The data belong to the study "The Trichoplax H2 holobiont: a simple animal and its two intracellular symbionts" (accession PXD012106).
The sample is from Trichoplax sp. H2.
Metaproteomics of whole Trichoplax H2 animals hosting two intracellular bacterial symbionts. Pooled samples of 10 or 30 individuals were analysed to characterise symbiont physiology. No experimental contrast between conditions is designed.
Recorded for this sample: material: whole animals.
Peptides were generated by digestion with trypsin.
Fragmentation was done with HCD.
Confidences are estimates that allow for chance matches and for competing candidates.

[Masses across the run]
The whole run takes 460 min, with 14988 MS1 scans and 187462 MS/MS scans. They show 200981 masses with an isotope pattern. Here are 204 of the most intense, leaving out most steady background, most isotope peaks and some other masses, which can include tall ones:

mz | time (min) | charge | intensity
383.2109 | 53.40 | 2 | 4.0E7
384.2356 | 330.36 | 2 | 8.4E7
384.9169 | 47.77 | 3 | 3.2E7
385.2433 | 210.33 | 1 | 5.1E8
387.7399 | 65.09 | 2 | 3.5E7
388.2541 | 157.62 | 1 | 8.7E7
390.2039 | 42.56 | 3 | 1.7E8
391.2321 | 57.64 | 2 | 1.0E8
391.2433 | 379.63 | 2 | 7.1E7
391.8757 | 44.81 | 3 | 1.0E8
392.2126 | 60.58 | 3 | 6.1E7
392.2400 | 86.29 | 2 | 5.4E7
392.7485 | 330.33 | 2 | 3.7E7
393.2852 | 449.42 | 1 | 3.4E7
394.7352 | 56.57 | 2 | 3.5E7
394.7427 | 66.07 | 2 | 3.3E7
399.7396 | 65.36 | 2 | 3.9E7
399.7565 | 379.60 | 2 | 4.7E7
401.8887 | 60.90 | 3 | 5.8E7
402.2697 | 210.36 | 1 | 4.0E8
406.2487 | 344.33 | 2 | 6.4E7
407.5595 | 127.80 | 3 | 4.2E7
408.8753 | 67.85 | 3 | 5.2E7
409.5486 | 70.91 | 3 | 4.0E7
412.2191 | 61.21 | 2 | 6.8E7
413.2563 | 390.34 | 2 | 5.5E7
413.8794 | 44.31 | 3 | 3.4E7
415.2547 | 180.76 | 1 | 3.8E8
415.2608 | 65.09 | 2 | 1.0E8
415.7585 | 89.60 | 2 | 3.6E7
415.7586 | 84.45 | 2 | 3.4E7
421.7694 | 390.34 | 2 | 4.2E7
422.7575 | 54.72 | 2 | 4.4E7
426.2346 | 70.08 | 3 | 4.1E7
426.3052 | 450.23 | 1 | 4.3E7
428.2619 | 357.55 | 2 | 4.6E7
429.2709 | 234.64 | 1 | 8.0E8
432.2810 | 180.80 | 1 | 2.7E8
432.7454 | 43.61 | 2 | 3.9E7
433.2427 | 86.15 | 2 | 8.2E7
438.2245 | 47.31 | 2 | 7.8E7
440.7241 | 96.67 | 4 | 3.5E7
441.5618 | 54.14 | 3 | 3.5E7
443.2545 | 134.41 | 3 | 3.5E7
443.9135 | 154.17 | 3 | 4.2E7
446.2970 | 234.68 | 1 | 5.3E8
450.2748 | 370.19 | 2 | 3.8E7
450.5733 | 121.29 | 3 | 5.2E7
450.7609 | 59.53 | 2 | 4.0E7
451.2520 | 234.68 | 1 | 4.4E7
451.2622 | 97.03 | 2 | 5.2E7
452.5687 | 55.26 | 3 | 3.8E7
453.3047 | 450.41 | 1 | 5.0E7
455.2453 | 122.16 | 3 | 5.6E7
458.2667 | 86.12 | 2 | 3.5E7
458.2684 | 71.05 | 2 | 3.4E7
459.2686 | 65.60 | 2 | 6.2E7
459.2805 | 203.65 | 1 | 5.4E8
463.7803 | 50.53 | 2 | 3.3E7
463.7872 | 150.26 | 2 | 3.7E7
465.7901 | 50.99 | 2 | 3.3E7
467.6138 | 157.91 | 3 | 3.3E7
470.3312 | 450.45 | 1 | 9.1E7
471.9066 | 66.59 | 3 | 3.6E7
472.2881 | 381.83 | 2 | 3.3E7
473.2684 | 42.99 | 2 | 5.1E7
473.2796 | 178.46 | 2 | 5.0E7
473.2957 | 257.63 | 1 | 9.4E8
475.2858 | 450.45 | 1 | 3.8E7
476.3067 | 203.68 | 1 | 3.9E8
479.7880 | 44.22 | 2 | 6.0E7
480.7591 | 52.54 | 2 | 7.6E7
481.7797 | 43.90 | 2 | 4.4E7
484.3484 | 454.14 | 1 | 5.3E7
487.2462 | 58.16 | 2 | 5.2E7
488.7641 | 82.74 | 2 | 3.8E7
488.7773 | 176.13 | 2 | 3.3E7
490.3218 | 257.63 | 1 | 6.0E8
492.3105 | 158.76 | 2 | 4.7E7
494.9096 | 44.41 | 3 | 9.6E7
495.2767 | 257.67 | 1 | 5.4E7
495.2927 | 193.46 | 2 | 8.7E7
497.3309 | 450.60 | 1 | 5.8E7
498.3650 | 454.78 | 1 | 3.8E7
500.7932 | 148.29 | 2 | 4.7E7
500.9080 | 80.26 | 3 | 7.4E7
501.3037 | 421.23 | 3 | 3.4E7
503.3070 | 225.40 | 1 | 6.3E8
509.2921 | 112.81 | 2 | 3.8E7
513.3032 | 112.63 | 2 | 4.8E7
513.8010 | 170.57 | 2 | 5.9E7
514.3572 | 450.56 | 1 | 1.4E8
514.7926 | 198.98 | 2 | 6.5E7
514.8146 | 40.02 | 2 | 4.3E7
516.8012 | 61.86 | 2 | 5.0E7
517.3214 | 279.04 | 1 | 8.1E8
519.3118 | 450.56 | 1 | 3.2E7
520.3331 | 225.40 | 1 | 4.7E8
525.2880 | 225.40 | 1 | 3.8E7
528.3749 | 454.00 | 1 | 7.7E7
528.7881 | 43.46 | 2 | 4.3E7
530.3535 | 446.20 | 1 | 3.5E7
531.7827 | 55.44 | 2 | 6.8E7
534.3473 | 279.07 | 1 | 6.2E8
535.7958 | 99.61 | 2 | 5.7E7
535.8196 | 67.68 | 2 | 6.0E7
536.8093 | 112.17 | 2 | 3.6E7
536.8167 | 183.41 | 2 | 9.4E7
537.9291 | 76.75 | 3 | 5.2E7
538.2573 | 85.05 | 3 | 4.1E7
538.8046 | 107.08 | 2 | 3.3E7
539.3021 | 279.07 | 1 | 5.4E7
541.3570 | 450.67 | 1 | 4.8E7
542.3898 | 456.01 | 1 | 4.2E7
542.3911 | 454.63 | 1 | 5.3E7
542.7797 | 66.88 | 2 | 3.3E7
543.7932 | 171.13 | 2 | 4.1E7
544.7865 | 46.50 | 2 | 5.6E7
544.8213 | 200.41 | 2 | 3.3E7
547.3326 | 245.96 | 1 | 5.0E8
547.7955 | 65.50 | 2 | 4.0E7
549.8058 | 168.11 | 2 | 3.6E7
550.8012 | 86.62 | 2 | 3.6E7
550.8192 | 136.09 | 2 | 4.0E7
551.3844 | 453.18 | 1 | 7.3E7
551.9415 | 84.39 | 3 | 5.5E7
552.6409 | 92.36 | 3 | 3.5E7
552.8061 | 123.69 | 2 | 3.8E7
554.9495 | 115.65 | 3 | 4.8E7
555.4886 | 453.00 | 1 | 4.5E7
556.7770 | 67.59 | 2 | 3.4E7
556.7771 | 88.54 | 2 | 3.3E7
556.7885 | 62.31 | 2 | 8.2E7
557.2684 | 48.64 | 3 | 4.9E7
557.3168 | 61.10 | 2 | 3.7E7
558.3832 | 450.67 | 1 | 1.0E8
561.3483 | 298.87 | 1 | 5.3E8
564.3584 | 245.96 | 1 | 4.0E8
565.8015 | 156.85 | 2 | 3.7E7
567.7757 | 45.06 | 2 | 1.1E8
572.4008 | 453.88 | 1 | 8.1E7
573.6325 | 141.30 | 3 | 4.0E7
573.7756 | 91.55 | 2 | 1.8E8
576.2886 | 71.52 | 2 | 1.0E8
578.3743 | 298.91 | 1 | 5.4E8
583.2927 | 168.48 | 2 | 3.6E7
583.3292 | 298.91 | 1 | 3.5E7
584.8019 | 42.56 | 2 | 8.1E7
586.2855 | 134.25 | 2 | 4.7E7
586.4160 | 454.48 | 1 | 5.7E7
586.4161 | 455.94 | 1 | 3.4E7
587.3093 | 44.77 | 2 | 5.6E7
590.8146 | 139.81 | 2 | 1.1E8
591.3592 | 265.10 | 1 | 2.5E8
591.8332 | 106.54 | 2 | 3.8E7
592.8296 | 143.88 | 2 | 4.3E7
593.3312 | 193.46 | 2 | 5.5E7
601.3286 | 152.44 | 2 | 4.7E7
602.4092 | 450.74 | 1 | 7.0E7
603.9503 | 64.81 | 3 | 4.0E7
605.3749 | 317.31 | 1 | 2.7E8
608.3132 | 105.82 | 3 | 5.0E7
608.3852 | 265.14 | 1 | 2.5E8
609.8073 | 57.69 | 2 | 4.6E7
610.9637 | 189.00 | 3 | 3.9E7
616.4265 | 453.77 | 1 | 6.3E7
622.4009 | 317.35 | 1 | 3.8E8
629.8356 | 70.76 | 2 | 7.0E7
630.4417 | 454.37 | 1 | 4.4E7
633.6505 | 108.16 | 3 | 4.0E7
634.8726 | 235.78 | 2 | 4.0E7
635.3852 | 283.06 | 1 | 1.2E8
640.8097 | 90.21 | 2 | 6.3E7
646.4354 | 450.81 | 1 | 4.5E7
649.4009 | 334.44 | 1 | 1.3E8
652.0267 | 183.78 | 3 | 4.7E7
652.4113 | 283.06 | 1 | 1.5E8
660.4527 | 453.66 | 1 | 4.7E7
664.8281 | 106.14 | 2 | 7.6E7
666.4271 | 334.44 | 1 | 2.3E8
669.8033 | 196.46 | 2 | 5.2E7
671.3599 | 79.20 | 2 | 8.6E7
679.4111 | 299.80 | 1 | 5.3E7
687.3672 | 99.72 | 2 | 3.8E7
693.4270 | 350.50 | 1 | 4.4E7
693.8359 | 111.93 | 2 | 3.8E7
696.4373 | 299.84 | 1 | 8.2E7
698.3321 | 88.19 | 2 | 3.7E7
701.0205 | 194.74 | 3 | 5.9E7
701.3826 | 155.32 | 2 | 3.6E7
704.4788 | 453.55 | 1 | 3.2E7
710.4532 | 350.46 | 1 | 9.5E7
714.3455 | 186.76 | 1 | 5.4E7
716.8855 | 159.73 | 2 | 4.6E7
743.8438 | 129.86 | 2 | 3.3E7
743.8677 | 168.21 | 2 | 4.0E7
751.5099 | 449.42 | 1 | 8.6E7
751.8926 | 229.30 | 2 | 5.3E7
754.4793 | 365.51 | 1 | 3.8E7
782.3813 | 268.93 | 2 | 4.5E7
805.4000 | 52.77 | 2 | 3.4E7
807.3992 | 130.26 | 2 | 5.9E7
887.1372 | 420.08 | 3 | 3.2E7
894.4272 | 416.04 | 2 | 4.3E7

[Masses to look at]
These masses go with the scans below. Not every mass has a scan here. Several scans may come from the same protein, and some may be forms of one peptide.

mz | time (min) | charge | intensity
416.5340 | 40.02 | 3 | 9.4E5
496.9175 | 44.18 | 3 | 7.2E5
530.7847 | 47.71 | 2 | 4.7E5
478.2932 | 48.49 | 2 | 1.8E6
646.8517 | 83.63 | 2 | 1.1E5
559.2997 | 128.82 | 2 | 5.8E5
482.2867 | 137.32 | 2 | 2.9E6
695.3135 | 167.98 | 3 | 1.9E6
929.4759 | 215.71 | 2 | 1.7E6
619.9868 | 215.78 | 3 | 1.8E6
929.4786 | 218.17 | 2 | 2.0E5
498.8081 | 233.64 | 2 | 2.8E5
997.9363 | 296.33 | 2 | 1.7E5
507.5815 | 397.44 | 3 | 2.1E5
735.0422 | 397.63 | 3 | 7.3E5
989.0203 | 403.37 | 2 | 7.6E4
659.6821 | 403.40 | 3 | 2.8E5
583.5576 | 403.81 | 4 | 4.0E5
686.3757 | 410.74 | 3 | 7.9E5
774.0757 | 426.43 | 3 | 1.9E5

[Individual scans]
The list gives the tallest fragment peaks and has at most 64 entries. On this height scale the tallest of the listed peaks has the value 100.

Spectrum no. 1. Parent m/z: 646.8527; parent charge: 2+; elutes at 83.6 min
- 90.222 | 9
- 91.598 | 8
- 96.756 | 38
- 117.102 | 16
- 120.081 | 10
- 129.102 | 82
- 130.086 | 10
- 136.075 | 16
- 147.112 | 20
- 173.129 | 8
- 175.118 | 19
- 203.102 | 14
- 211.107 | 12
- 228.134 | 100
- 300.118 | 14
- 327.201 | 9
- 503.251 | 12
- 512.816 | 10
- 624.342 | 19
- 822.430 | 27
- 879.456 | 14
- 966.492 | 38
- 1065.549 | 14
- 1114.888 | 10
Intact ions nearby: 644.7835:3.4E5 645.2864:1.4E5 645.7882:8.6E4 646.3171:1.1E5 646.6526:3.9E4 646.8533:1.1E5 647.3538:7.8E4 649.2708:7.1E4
Candidates: {"VQVSGPTPPPSAR": "very likely"}
Protein: BEACH domain-containing protein (TRIADDRAFT_57150, B3S0S0, Trichoplax adhaerens)
Matched peaks: 175.118 [y1], 211.107 [b2-NH3], 228.134 [b2], 327.201 [b3], 624.342 [y6], 822.430 [y8], 879.456 [y9], 966.492 [y10], 1065.549 [y11]

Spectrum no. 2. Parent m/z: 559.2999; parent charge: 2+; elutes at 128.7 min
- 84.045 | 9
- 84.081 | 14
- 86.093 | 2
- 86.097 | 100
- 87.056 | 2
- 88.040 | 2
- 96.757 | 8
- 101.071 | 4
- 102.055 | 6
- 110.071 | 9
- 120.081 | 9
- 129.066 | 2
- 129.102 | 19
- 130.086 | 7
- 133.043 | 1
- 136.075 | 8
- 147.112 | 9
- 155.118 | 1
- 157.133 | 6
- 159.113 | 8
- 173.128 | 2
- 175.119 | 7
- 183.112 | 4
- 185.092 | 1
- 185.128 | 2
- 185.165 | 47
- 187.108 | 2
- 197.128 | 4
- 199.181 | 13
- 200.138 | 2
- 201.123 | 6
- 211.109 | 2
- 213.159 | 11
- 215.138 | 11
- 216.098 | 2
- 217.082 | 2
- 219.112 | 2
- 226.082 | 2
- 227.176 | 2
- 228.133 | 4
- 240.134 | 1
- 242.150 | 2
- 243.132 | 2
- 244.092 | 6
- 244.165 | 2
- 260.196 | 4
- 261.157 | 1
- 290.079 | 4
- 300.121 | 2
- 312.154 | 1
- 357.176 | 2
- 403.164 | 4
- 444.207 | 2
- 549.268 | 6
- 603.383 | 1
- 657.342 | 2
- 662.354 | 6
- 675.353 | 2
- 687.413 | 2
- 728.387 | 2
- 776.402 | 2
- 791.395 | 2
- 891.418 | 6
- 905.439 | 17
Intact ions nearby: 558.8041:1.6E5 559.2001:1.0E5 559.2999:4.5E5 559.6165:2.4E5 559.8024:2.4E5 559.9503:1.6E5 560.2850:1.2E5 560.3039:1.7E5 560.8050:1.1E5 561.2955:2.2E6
Candidates: {"VINEIC(+57.02)ELK": "near certain"}
Protein: Ribosome biogenesis protein BRX1 homolog (TRIADDRAFT_60181, B3S7I8, Trichoplax adhaerens)
Matched peaks: 84.045 [imm(E-H2O)], 84.081 [imm(K-NH3)], 86.097 [imm(L/I)], 87.056 [imm(N)], 102.055 [imm(E)], 129.102 [y1-H2O], 130.086 [y1-NH3], 133.043 [imm(C(cam))], 147.112 [y1], 185.165 [a2], 200.138 [int. IN-CO], 213.159 [b2], 215.138 [int. EI-CO], 216.098 [int. NE-CO], 226.082 [int. NE-H2O], 228.133 [int. IN], 243.132 [int. EI], 244.092 [int. NE], 260.196 [y2], 290.079 [int. C(+57.02)E], 357.176 [int. INE], 403.164 [int. EIC(+57.02)], 549.268 [y4], 662.354 [y5], 791.395 [y6], 905.439 [y7]

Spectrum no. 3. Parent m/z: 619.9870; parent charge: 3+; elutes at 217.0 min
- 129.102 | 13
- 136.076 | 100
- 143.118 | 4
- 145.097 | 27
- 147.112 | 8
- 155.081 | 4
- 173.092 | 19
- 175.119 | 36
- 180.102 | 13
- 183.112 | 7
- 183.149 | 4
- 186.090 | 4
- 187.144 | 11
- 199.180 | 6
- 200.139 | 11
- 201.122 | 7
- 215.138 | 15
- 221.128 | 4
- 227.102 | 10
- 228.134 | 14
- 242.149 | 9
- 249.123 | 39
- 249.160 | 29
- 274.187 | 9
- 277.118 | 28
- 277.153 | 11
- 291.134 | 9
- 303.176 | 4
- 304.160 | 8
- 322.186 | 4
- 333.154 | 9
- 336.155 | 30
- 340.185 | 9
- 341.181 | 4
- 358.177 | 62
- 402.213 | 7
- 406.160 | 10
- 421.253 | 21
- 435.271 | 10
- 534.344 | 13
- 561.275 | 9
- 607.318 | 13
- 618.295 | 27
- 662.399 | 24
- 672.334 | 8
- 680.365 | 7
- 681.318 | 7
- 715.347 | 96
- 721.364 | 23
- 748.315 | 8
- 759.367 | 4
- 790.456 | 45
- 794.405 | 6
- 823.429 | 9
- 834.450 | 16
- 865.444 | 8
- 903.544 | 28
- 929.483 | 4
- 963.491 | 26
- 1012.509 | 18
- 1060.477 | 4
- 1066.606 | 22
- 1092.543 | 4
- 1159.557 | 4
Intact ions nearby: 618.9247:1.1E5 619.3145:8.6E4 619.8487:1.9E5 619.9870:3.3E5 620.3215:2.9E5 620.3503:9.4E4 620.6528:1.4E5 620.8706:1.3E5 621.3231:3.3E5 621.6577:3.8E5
Candidates: {"FGQPEISIGTIPGGGGSQR": "near certain"}
Protein: Probable enoyl-CoA hydratase, mitochondrial (TRIADDRAFT_52223, B3RM37, Trichoplax adhaerens)
Matched peaks: 175.119 [y1], 303.176 [y2], 333.154 [b3], 340.185 [int. PEI], 358.177 [y8 2+], 561.275 [y6], 618.295 [y7], 672.334 [b6], 715.347 [y8], 759.367 [b7], 1012.509 [b10-H2O]
Further peaks fit a co-eluting peptide: TAYLQQIFVR/2 at m/z 619.85, with 173.092 [b2], 274.187 [y2], 336.155 [b3], 421.253 [y3], 662.399 [y5], 790.456 [y6], 903.544 [y7], 1066.606 [y8]

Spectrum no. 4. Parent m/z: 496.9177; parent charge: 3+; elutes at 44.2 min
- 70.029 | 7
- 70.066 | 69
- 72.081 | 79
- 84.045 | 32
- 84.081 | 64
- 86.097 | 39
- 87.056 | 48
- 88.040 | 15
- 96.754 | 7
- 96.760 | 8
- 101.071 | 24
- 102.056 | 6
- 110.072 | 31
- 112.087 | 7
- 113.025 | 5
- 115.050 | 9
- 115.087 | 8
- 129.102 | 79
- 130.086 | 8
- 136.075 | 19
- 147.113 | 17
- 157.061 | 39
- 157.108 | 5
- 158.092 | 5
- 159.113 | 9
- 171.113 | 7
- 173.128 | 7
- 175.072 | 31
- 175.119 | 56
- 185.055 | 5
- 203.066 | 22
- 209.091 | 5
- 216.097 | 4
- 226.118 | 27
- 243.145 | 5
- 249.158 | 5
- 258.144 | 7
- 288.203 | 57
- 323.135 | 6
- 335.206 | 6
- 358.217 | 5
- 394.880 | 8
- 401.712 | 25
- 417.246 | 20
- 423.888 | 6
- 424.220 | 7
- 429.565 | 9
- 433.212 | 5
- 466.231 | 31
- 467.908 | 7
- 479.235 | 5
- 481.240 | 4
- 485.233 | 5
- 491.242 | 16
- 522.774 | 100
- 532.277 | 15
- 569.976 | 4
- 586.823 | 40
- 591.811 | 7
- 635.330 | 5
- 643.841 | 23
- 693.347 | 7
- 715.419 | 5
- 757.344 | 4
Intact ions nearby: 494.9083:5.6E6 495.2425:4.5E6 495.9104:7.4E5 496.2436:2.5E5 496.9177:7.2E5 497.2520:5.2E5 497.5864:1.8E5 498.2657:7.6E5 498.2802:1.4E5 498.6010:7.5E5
Candidates: {"SDNKLENRDELR": "near certain"}
Protein: Ribosome biogenesis protein BRX1 homolog (TRIADDRAFT_60181, B3S7I8, Trichoplax adhaerens)
Matched peaks: 84.045 [imm(E-H2O)], 84.081 [imm(K-NH3)], 86.097 [imm(L/I)], 87.056 [imm(N)], 88.040 [imm(D)], 102.056 [imm(E)], 112.087 [imm(R-NH3)], 157.108 [y1-H2O], 158.092 [y1-NH3], 175.072 [a2], 175.119 [y1], 185.055 [b2-H2O], 203.066 [b2], 288.203 [y2], 401.712 [y6 2+], 417.246 [y3], 429.565 [y10 3+], 466.231 [y7 2+], 467.908 [y11 3+], 479.235 [b8 2+], 491.242 [precursor-NH3 3+], 522.774 [y8 2+], 532.277 [y4], 586.823 [y9 2+], 635.330 [y10-NH3 2+], 643.841 [y10 2+]

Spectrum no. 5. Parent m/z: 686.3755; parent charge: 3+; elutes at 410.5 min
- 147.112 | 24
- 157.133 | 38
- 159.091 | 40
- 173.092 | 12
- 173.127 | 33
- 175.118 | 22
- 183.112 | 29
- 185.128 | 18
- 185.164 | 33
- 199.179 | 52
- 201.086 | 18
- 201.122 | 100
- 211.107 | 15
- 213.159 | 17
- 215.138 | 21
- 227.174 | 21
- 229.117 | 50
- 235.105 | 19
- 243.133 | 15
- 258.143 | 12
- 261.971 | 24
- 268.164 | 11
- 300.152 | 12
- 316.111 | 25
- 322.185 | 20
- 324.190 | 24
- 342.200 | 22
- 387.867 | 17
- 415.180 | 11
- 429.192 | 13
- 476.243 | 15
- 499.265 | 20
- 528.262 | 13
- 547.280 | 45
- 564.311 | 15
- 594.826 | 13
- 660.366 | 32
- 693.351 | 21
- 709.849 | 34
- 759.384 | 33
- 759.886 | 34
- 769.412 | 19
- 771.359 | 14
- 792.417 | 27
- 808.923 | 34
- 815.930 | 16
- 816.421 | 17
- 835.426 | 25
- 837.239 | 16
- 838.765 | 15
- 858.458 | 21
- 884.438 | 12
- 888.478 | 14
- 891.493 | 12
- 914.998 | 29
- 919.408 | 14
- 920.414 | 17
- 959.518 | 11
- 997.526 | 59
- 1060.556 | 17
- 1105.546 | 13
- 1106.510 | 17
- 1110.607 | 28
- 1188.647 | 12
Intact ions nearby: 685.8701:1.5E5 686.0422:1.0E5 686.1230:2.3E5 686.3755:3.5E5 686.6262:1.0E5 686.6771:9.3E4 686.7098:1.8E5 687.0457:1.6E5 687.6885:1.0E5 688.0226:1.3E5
Candidates: {"EVLVDEAIKTAEVIANQSK": "near certain"}
Protein: Probable enoyl-CoA hydratase, mitochondrial (TRIADDRAFT_52223, B3RM37, Trichoplax adhaerens)
Matched peaks: 147.112 [y1], 173.092 [y3-NH3 2+], 201.122 [a2], 211.107 [b2-H2O], 229.117 [b2], 300.152 [int. AEV], 316.111 [int. DEA], 324.190 [b3-H2O], 342.200 [b3], 415.180 [int. VDEA], 429.192 [int. DEAI], 476.243 [y4], 547.280 [y5], 594.826 [y11 2+], 660.366 [y6], 808.923 [y15 2+], 858.458 [y16 2+], 888.478 [y8], 914.998 [y17 2+], 959.518 [y9], 1060.556 [y10], 1188.647 [y11]

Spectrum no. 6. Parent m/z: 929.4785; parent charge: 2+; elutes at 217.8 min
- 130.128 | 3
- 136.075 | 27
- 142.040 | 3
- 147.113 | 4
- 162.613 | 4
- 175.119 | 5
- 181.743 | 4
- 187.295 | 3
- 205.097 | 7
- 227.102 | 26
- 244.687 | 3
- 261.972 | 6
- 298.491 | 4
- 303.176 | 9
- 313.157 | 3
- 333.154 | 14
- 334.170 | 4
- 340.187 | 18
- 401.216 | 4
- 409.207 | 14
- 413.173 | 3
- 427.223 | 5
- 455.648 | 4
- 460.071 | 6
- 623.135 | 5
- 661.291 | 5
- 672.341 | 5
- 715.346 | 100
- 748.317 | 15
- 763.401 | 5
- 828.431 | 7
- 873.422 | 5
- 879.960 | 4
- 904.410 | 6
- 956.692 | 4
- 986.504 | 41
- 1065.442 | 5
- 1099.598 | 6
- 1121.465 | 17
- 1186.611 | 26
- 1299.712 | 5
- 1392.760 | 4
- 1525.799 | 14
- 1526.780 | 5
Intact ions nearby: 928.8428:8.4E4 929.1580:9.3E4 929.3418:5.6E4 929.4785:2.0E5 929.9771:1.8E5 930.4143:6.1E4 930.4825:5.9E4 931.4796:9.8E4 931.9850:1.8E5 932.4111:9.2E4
Same neutral mass as scan 3, in a different charge state. Shared peaks include that scan's b3, b6, y1, y2 and y8.
Candidates: {"FGQPEISIGTIPGGGGSQR": "near certain"}
Protein: Probable enoyl-CoA hydratase, mitochondrial (TRIADDRAFT_52223, B3RM37, Trichoplax adhaerens)
Matched peaks: 175.119 [y1], 205.097 [b2], 227.102 [int. PE], 303.176 [y2], 333.154 [b3], 340.187 [int. PEI], 672.341 [b6], 715.346 [y8], 763.401 [y16 2+], 828.431 [y9], 986.504 [y11], 1099.598 [y12], 1186.611 [y13], 1299.712 [y14], 1525.799 [y16]

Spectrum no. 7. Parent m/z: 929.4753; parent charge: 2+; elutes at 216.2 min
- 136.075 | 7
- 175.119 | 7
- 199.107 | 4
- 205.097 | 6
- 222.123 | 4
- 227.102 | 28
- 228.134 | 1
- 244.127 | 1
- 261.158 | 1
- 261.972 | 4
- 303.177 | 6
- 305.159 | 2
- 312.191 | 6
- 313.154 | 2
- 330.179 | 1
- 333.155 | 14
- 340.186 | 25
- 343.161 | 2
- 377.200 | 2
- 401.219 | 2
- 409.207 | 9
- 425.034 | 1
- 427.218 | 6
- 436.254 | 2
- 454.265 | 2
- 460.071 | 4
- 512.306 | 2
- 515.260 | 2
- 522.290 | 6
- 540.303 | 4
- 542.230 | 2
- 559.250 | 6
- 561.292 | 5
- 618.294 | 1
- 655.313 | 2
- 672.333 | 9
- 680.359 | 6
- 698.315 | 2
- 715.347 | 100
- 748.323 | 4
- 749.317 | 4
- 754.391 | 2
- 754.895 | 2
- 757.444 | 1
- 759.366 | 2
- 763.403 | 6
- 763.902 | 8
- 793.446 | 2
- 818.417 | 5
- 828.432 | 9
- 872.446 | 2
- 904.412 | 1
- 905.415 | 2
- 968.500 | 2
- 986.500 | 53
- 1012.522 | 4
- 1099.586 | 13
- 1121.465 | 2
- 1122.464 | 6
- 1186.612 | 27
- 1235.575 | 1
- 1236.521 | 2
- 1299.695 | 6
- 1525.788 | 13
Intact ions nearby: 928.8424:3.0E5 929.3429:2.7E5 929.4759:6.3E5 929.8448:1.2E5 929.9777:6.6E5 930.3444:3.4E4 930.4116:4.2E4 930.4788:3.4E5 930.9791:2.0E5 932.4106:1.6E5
The same neutral mass as scan 3, at another charge. The peaks in common include that scan's b3, b6, b7, y1, y2, y7 and y8.
Candidates: {"FGQPEISIGTIPGGGGSQR": "near certain"}
Protein: Probable enoyl-CoA hydratase, mitochondrial (TRIADDRAFT_52223, B3RM37, Trichoplax adhaerens)
Matched peaks: 175.119 [y1], 199.107 [int. PE-CO], 205.097 [b2], 227.102 [int. PE], 303.177 [y2], 305.159 [a3], 312.191 [int. TIP], 333.155 [b3], 340.186 [int. PEI], 427.218 [int. PEIS], 540.303 [int. PEISI], 559.250 [b5], 618.294 [y7], 655.313 [b6-NH3], 672.333 [b6], 698.315 [y8-NH3], 715.347 [y8], 754.391 [y16-H2O 2+], 754.895 [y16-NH3 2+], 759.366 [b7], 763.403 [y16 2+], 763.902 [y16 2+ M+1], 818.417 [y17-H2O 2+], 828.432 [y9], 872.446 [b8], 986.500 [y11], 1099.586 [y12], 1186.612 [y13], 1299.695 [y14], 1525.788 [y16]

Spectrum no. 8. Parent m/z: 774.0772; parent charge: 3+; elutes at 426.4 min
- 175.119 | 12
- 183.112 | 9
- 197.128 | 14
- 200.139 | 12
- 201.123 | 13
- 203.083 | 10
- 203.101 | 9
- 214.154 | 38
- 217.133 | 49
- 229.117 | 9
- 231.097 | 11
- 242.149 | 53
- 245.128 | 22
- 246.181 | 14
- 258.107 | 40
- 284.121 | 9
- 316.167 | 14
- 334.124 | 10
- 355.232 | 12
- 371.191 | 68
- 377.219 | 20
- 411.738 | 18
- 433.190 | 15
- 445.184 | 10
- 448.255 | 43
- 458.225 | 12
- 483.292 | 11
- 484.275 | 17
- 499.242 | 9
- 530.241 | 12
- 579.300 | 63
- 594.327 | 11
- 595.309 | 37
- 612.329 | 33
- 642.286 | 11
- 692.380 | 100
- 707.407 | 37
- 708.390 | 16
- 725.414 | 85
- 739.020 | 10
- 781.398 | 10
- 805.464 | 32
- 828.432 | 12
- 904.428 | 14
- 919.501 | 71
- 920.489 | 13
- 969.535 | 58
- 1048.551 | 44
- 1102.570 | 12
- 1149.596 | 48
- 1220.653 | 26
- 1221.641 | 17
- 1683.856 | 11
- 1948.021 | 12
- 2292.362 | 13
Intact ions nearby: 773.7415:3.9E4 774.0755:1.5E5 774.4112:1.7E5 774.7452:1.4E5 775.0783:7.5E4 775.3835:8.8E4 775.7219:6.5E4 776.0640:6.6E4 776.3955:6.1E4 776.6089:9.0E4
Candidates: {"QIIQELPFMATENIIMAMVK": "near certain"}
Protein: Adenylosuccinate lyase (TRIADDRAFT_20946, B3RQ98, Trichoplax adhaerens)
Matched peaks: 203.083 [int. MA], 203.101 [int. TE-CO], 214.154 [a2], 217.133 [int. PF-CO], 231.097 [int. TE], 242.149 [b2], 245.128 [int. PF], 246.181 [y2], 258.107 [int. QE], 316.167 [int. IMA], 334.124 [int. MAM], 355.232 [b3], 371.191 [int. IQE], 377.219 [y3], 433.190 [int. MAMV], 448.255 [y4], 458.225 [int. TENI], 483.292 [b4], 484.275 [int. IIQE], 579.300 [y5], 594.327 [b5-H2O], 595.309 [b5-NH3], 612.329 [b5], 692.380 [y6], 707.407 [b6-H2O], 708.390 [b6-NH3], 725.414 [b6], 805.464 [y7], 919.501 [y8], 969.535 [b8], 1048.551 [y9], 1149.596 [y10]

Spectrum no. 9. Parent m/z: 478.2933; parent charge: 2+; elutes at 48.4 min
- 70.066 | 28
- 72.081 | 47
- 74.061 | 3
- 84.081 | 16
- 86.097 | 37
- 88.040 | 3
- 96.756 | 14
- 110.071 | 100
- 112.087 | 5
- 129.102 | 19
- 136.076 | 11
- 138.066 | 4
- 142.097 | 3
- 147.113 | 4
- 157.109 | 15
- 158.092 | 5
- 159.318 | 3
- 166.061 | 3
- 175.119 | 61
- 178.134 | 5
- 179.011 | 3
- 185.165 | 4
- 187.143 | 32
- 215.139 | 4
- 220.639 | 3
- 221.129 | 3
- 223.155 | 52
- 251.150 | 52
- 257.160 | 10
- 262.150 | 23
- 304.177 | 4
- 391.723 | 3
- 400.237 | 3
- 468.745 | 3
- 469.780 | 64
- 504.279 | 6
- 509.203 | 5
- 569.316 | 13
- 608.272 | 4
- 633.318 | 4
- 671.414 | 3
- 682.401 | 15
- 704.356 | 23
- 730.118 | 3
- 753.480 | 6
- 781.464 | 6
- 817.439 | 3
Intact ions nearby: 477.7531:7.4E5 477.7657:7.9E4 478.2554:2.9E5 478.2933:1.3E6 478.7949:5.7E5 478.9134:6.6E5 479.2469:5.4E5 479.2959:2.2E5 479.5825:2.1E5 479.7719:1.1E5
Candidates: {"RQNVALVR": "near certain"}
Protein: Probable enoyl-CoA hydratase, mitochondrial (TRIADDRAFT_52223, B3RM37, Trichoplax adhaerens)
Matched peaks: 72.081 [imm(V)], 86.097 [imm(L/I)], 112.087 [imm(R-NH3)], 157.109 [y1-H2O], 158.092 [y1-NH3], 175.119 [y1], 257.160 [y2-NH3], 391.723 [y7-NH3 2+], 400.237 [y7 2+], 469.780 [precursor-NH3 2+], 569.316 [b5], 671.414 [y6], 682.401 [b6], 781.464 [b7]
Further peaks fit a co-eluting peptide: HLAEIESR/2 at m/z 477.75, with 251.150 [b2], 262.150 [y2], 504.279 [y4], 633.318 [y5], 704.356 [y6], 817.439 [y7]

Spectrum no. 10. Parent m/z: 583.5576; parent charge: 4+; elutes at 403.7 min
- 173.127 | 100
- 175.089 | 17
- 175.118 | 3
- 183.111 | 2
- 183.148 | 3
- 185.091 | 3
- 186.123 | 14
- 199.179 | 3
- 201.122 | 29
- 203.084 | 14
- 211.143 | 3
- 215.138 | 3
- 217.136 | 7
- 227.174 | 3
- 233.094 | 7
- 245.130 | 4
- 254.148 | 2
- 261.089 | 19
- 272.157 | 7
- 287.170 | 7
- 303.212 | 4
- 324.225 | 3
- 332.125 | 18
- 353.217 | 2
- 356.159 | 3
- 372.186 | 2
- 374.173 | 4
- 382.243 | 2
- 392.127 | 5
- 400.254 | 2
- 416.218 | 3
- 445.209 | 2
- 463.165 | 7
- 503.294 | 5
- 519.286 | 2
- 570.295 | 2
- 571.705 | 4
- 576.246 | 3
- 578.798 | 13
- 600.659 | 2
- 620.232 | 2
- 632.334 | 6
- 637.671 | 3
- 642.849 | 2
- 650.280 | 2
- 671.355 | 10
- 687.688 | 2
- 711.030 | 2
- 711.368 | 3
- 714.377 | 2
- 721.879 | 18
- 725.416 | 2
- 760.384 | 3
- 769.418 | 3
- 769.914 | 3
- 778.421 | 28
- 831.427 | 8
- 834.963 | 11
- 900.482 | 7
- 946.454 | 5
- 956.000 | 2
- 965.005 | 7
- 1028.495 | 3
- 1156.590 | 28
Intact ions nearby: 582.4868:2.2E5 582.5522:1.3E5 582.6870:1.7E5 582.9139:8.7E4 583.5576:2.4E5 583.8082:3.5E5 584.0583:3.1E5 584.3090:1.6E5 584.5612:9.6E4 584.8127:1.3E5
Candidates: {"SLAMEMILTGKPIDAQEAERK": "near certain"}
Protein: Probable enoyl-CoA hydratase, mitochondrial (TRIADDRAFT_52223, B3RM37, Trichoplax adhaerens)
Matched peaks: 173.127 [a2], 175.089 [int. AM-CO], 183.111 [b2-H2O], 183.148 [int. PI-CO], 186.123 [int. GK], 199.179 [int. IL-CO], 201.122 [b2], 203.084 [int. AM], 211.143 [int. PI], 215.138 [int. LT], 217.136 [int. MI-CO], 227.174 [int. IL], 233.094 [int. ME-CO], 245.130 [int. MI], 254.148 [b3-H2O], 261.089 [int. ME], 272.157 [b3], 287.170 [int. TGK], 303.212 [y2], 332.125 [int. AME], 372.186 [y6-NH3 2+], 374.173 [int. EMI], 392.127 [int. MEM], 400.254 [int. LTGK], 416.218 [y7 2+], 445.209 [int. LAME], 463.165 [int. AMEM], 503.294 [y4], 519.286 [y14 3+], 578.798 [y10 2+], 600.659 [y16 3+], 632.334 [y5], 642.849 [y11 2+], 671.355 [y12 2+], 711.030 [y19 3+], 711.368 [y19 3+ M+1], 721.879 [y13 2+], 760.384 [y6], 769.418 [y14-H2O 2+], 769.914 [y14-NH3 2+], 778.421 [y14 2+], 831.427 [y7], 834.963 [y15 2+], 900.482 [y16 2+], 946.454 [y8], 956.000 [y17-H2O 2+], 965.005 [y17 2+], 1156.590 [y10]

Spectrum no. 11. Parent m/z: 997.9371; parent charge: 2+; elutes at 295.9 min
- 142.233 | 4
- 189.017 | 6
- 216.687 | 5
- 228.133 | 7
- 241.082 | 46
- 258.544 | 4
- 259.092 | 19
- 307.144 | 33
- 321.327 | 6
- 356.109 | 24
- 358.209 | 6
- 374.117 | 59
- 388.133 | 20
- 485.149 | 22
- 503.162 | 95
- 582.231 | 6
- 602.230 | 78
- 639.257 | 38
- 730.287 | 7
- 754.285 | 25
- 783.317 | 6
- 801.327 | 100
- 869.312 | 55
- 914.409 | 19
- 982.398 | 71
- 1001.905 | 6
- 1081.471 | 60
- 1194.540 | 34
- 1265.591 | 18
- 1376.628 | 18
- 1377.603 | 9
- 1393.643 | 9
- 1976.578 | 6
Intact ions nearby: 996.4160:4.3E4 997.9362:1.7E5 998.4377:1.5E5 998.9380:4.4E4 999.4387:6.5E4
Candidates: no reliable match

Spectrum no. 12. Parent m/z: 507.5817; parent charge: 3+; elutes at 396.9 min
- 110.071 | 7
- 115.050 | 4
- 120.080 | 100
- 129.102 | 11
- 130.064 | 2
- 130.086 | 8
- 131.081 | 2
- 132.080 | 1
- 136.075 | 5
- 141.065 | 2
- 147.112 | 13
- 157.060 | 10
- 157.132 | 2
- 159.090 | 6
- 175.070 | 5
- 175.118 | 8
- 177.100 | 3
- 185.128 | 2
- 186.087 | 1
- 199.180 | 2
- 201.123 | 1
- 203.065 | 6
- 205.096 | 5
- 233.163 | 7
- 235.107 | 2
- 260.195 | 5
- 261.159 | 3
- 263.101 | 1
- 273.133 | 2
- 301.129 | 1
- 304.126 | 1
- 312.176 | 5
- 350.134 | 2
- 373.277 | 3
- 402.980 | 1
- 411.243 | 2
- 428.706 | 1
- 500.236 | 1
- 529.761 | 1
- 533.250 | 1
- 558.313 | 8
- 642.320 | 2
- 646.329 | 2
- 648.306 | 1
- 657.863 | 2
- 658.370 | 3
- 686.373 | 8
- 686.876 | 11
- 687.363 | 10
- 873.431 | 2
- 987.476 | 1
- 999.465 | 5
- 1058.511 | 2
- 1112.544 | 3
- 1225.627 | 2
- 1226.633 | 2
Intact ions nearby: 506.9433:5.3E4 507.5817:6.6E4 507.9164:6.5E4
Candidates: {"SDFLANWEFVHR": "near certain"}
Protein: Probable enoyl-CoA hydratase, mitochondrial (TRIADDRAFT_52223, B3RM37, Trichoplax adhaerens)
Matched peaks: 110.071 [imm(H)], 120.080 [imm(F)], 157.132 [int. LA-CO], 159.090 [imm(W)], 175.070 [a2], 175.118 [y1], 185.128 [int. LA], 186.087 [int. AN], 203.065 [b2], 233.163 [int. FL-CO], 235.107 [int. DF-CO], 261.159 [int. FL], 263.101 [int. DF], 273.133 [int. NW-CO], 301.129 [int. NW], 312.176 [y2], 350.134 [b3], 411.243 [y3], 428.706 [y6-NH3 2+], 529.761 [y8 2+], 558.313 [y4], 687.363 [y5], 873.431 [y6], 987.476 [y7], 1058.511 [y8]

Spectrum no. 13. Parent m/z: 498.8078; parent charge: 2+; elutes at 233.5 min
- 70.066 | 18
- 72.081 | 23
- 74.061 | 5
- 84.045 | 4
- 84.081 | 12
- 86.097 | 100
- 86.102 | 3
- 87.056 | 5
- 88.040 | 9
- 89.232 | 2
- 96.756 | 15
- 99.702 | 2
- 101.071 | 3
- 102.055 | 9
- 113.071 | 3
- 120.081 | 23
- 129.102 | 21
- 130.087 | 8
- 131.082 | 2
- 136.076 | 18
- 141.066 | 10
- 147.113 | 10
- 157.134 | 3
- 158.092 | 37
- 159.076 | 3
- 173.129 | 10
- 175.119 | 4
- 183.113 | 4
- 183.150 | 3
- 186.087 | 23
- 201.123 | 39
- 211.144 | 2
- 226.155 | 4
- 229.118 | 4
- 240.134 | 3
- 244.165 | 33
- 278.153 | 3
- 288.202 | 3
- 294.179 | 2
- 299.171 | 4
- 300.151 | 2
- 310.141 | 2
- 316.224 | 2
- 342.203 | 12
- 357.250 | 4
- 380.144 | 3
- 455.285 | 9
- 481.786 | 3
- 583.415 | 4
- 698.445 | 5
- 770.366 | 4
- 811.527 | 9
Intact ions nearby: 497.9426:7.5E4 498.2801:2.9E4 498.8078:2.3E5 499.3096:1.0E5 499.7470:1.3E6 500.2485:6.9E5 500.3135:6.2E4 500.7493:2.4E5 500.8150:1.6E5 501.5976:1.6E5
Candidates: {"NALDIILPK": "near certain"}
Protein: Adenylosuccinate lyase (TRIADDRAFT_20946, B3RQ98, Trichoplax adhaerens)
Matched peaks: 70.066 [imm(P)], 84.081 [imm(K-NH3)], 86.097 [imm(L/I)], 87.056 [a1], 88.040 [imm(D)], 129.102 [y1-H2O], 130.087 [y1-NH3], 147.113 [y1], 158.092 [a2], 183.150 [int. LP-CO], 186.087 [b2], 201.123 [int. LD-CO], 211.144 [int. LP], 226.155 [y2-H2O], 229.118 [int. LD], 244.165 [y2], 299.171 [b3], 342.203 [int. LDI], 357.250 [y3], 455.285 [int. LDII], 583.415 [y5], 698.445 [y6], 811.527 [y7]

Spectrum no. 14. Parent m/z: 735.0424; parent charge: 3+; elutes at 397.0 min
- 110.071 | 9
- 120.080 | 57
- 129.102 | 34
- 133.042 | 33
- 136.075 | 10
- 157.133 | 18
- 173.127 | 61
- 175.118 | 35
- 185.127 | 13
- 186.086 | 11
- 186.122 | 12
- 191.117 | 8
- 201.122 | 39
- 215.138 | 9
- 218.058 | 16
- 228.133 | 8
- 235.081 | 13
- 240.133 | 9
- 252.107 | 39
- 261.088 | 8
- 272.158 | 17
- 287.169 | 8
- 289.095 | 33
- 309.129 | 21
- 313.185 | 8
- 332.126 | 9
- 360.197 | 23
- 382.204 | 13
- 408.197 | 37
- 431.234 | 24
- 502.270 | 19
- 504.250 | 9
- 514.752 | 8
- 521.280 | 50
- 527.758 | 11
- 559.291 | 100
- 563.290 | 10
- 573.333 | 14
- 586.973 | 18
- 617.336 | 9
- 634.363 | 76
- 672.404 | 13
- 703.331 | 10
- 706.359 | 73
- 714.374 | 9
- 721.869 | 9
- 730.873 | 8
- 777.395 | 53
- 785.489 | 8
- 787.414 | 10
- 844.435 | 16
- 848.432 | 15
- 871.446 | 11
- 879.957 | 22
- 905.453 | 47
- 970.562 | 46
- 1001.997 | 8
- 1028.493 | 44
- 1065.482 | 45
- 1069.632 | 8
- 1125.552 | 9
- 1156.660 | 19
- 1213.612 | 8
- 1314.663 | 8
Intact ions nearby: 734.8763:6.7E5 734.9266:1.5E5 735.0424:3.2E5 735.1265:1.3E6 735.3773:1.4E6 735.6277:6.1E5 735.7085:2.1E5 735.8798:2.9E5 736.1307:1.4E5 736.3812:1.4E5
Relative to scan 10, the neutral mass is about 128.10 Da lighter. Recurring here: scan 10's b2 and b3. Shifted by that mass, divided by the ion's charge: that scan's y2 to 175.118 (y1 here), y7 to 703.331 (y6 here), y10 to 1028.493 (y9 here), y10 2+ to 514.752 (y9 2+ here), y14 2+ to 714.374 (y13 2+ here).
Candidates: {"SLAMEMILTGKPIDAQEAER": "very likely"}
Protein: Probable enoyl-CoA hydratase, mitochondrial (TRIADDRAFT_52223, B3RM37, Trichoplax adhaerens)
Matched peaks: 173.127 [a2], 175.118 [y1], 201.122 [b2], 272.158 [b3], 287.169 [int. TGK], 332.126 [int. AME], 514.752 [y9 2+], 703.331 [y6], 714.374 [y13 2+], 777.395 [b15-H2O 2+], 871.446 [b8-H2O], 1001.997 [y18 2+], 1028.493 [y9], 1213.612 [y11], 1314.663 [y12]
Further peaks fit a co-eluting peptide: NHGVILPDANKEATLNALC(+57.02)GAAFGAAGQR/4 at m/z 734.88, with 252.107 [b2], 309.129 [b3], 360.197 [y3], 408.197 [b4], 431.234 [y4], 502.270 [y5], 521.280 [b5], 559.291 [y6], 634.363 [b6], 706.359 [y7], 848.432 [y9], 905.453 [y10], 1065.482 [y11]

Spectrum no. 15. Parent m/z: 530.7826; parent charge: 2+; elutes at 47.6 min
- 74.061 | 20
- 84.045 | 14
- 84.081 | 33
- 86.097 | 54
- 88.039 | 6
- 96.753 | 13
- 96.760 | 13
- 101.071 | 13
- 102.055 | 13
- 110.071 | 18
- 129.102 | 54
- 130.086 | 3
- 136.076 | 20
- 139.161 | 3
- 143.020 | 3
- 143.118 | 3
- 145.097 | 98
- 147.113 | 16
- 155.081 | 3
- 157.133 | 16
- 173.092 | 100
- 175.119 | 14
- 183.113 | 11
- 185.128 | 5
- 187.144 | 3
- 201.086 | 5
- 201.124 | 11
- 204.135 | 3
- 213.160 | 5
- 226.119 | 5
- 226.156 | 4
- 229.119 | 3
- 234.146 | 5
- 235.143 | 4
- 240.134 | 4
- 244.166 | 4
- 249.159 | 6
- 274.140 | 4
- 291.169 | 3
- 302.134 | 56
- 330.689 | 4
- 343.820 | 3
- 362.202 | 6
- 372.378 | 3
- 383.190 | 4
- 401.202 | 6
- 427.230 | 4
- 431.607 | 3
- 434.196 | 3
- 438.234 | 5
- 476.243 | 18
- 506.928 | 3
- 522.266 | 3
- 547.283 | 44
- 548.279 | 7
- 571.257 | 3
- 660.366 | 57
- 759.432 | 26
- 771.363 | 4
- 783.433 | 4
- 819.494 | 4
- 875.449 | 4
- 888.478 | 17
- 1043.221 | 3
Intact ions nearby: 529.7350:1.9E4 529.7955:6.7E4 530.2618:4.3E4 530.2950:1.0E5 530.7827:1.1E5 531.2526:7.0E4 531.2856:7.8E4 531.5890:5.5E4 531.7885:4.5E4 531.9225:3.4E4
Against scan 5, the neutral mass is about 996.55 Da lighter. Recurring here: scan 5's y1, y4, y5, y6 and y8.
Candidates: {"TAEVIANQSK": "very likely"}
Protein: Probable enoyl-CoA hydratase, mitochondrial (TRIADDRAFT_52223, B3RM37, Trichoplax adhaerens)
Matched peaks: 74.061 [a1], 84.045 [imm(E-H2O)], 84.081 [imm(K-NH3)], 86.097 [imm(L/I)], 101.071 [imm(Q)], 102.055 [imm(E)], 129.102 [y1-H2O], 130.086 [y1-NH3], 145.097 [a2], 147.113 [y1], 155.081 [b2-H2O], 157.133 [int. IA-CO], 173.092 [b2], 185.128 [int. IA], 201.086 [int. AE], 201.124 [int. EV-CO], 213.160 [int. VI], 229.119 [int. EV], 234.146 [y2], 302.134 [b3], 330.689 [y6 2+], 362.202 [y3], 383.190 [b4-H2O], 401.202 [b4], 427.230 [int. IANQ], 476.243 [y4], 522.266 [precursor-NH3 2+], 547.283 [y5], 660.366 [y6], 759.432 [y7], 888.478 [y8]

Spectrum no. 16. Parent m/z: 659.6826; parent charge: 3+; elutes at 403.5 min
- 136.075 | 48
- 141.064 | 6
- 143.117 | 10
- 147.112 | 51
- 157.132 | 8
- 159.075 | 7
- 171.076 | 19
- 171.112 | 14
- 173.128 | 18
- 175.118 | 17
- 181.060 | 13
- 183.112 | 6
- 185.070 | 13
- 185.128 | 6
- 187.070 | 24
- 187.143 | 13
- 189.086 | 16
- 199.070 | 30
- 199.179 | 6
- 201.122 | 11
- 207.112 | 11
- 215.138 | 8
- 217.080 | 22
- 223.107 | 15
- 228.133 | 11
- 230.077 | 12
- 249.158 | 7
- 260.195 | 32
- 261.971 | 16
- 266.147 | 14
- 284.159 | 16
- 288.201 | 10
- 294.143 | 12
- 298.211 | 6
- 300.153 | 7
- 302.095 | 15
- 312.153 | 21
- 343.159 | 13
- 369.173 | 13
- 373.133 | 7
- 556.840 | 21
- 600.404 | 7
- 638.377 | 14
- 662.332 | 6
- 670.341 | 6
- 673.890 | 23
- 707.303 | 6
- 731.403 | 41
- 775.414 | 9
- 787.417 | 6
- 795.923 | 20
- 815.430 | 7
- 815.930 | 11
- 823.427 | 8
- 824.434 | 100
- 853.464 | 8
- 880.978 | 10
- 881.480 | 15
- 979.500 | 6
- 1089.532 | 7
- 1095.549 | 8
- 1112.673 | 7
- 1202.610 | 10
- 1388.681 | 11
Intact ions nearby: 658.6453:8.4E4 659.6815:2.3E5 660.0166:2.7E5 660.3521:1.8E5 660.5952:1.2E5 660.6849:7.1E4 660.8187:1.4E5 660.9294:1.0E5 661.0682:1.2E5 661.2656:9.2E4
Candidates: {"ESIGEDAYGALRDGVALIK": "near certain"}
Protein: Calponin-homology (CH) domain-containing protein (TRIADDRAFT_59599, B3S5F7, Trichoplax adhaerens)
Matched peaks: 136.075 [imm(Y)], 143.117 [int. IG-CO], 147.112 [y1], 157.132 [int. AL-CO], 159.075 [int. GE-CO], 171.112 [int. IG], 173.128 [int. SI-CO], 183.112 [int. SI-H2O], 185.128 [int. AL], 187.070 [int. GE], 187.143 [y3 2+], 189.086 [a2], 199.070 [b2-H2O], 201.122 [int. SI], 217.080 [b2], 228.133 [int. GVA], 260.195 [y2], 298.211 [int. ALI], 300.153 [int. IGE], 302.095 [int. GED], 312.153 [b3-H2O], 343.159 [int. DGVA], 369.173 [b4-H2O], 373.133 [int. GEDA], 556.840 [y11 2+], 600.404 [y6], 638.377 [y12 2+], 673.890 [y13 2+], 731.403 [y14 2+], 787.417 [y15-NH3 2+], 795.923 [y15 2+], 815.430 [y16-H2O 2+], 815.930 [y16-H2O 2+ M+1], 824.434 [y16 2+], 880.978 [y17 2+], 881.480 [y17 2+ M+1], 1112.673 [y11]

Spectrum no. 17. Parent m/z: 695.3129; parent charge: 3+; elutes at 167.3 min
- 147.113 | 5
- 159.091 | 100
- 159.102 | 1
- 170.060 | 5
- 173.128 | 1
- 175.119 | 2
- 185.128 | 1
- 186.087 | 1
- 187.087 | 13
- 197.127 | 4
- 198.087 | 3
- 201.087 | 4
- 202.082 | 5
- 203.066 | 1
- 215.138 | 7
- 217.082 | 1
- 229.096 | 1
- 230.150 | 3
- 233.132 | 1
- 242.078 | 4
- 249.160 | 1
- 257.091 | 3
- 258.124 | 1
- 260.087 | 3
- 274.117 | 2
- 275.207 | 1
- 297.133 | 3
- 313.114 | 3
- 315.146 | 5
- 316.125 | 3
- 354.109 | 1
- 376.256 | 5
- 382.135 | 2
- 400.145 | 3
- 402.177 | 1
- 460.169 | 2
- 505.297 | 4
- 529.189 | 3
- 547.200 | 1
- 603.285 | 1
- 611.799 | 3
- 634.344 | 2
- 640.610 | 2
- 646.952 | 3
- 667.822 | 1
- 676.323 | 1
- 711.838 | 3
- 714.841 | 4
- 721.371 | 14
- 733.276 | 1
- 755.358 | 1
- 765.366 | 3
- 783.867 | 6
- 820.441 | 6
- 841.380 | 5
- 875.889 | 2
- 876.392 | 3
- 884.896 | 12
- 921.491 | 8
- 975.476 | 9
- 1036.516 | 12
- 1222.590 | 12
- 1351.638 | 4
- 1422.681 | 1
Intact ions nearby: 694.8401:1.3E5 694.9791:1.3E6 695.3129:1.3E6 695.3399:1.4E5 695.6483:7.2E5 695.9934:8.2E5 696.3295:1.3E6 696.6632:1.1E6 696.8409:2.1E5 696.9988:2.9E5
Candidates: {"GAWSDGSAEWDTVSEETKK picked at isotope +1": "very likely"}
Protein: Calpain catalytic domain-containing protein (TRIADDRAFT_21543, B3RNL8, Trichoplax adhaerens)
Matched peaks: 147.113 [y1], 159.091 [imm(W)], 201.087 [int. AE], 203.066 [int. SD], 217.082 [int. DT], 230.150 [int. TK], 242.078 [int. SDG-H2O], 258.124 [int. AW], 260.087 [int. SDG], 274.117 [int. WS], 275.207 [y2], 297.133 [b3-H2O], 315.146 [b3], 376.256 [y3], 402.177 [b4], 505.297 [y4], 603.285 [y10-NH3 2+], 611.799 [y10 2+], 634.344 [y5], 676.323 [y11 2+], 711.838 [y12 2+], 721.371 [y6], 755.358 [y13 2+], 783.867 [y14 2+], 820.441 [y7], 841.380 [y15 2+], 875.889 [y16-H2O 2+], 876.392 [y16-NH3 2+], 884.896 [y16 2+], 921.491 [y8], 1036.516 [y9], 1222.590 [y10], 1351.638 [y11], 1422.681 [y12]

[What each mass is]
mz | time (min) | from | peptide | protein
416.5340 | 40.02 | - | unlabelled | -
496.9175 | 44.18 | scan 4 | SDNKLENRDELR | Ribosome biogenesis protein BRX1 homolog (B3S7I8)
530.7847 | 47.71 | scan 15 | TAEVIANQSK | Probable enoyl-CoA hydratase, mitochondrial (B3RM37)
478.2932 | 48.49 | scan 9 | RQNVALVR | Probable enoyl-CoA hydratase, mitochondrial (B3RM37)
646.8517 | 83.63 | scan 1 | VQVSGPTPPPSAR | BEACH domain-containing protein (B3S0S0)
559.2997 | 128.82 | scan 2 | VINEIC(+57.02)ELK | Ribosome biogenesis protein BRX1 homolog (B3S7I8)
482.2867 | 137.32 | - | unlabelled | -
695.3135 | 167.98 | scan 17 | GAWSDGSAEWDTVSEETKK picked at isotope +1 | Calpain catalytic domain-containing protein (B3RNL8)
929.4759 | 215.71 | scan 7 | FGQPEISIGTIPGGGGSQR | Probable enoyl-CoA hydratase, mitochondrial (B3RM37)
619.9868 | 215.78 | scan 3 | FGQPEISIGTIPGGGGSQR | Probable enoyl-CoA hydratase, mitochondrial (B3RM37)
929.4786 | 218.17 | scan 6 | FGQPEISIGTIPGGGGSQR | Probable enoyl-CoA hydratase, mitochondrial (B3RM37)
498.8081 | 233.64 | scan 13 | NALDIILPK | Adenylosuccinate lyase (B3RQ98)
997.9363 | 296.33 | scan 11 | unlabelled | -
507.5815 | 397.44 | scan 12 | SDFLANWEFVHR | Probable enoyl-CoA hydratase, mitochondrial (B3RM37)
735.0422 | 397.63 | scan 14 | SLAMEMILTGKPIDAQEAER | Probable enoyl-CoA hydratase, mitochondrial (B3RM37)
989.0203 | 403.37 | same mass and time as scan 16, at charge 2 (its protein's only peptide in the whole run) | ESIGEDAYGALRDGVALIK | Calponin-homology (CH) domain-containing protein (B3S5F7) (rests on one peptide)
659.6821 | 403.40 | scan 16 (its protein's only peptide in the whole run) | ESIGEDAYGALRDGVALIK | Calponin-homology (CH) domain-containing protein (B3S5F7) (rests on one peptide)
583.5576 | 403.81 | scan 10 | SLAMEMILTGKPIDAQEAERK | Probable enoyl-CoA hydratase, mitochondrial (B3RM37)
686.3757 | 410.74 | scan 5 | EVLVDEAIKTAEVIANQSK | Probable enoyl-CoA hydratase, mitochondrial (B3RM37)
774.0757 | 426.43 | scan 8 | QIIQELPFMATENIIMAMVK | Adenylosuccinate lyase (B3RQ98)

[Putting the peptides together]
- Scans 2 and 4: 2 peptides of Ribosome biogenesis protein BRX1 homolog (TRIADDRAFT_60181, B3S7I8, Trichoplax adhaerens). These scans cover residues 72-92 of its 290 residues.
- Scans 3, 5, 6, 7, 9, 10, 12, 14 and 15: 7 peptides of Probable enoyl-CoA hydratase, mitochondrial (TRIADDRAFT_52223, B3RM37, Trichoplax adhaerens). These scans cover residues 58-65, 128-139, 174-192, 200-220 and 230-248 of its 304 residues.
- Scans 8 and 13: 2 peptides of Adenylosuccinate lyase (TRIADDRAFT_20946, B3RQ98, Trichoplax adhaerens). These scans cover residues 119-127 and 365-384 of its 477 residues.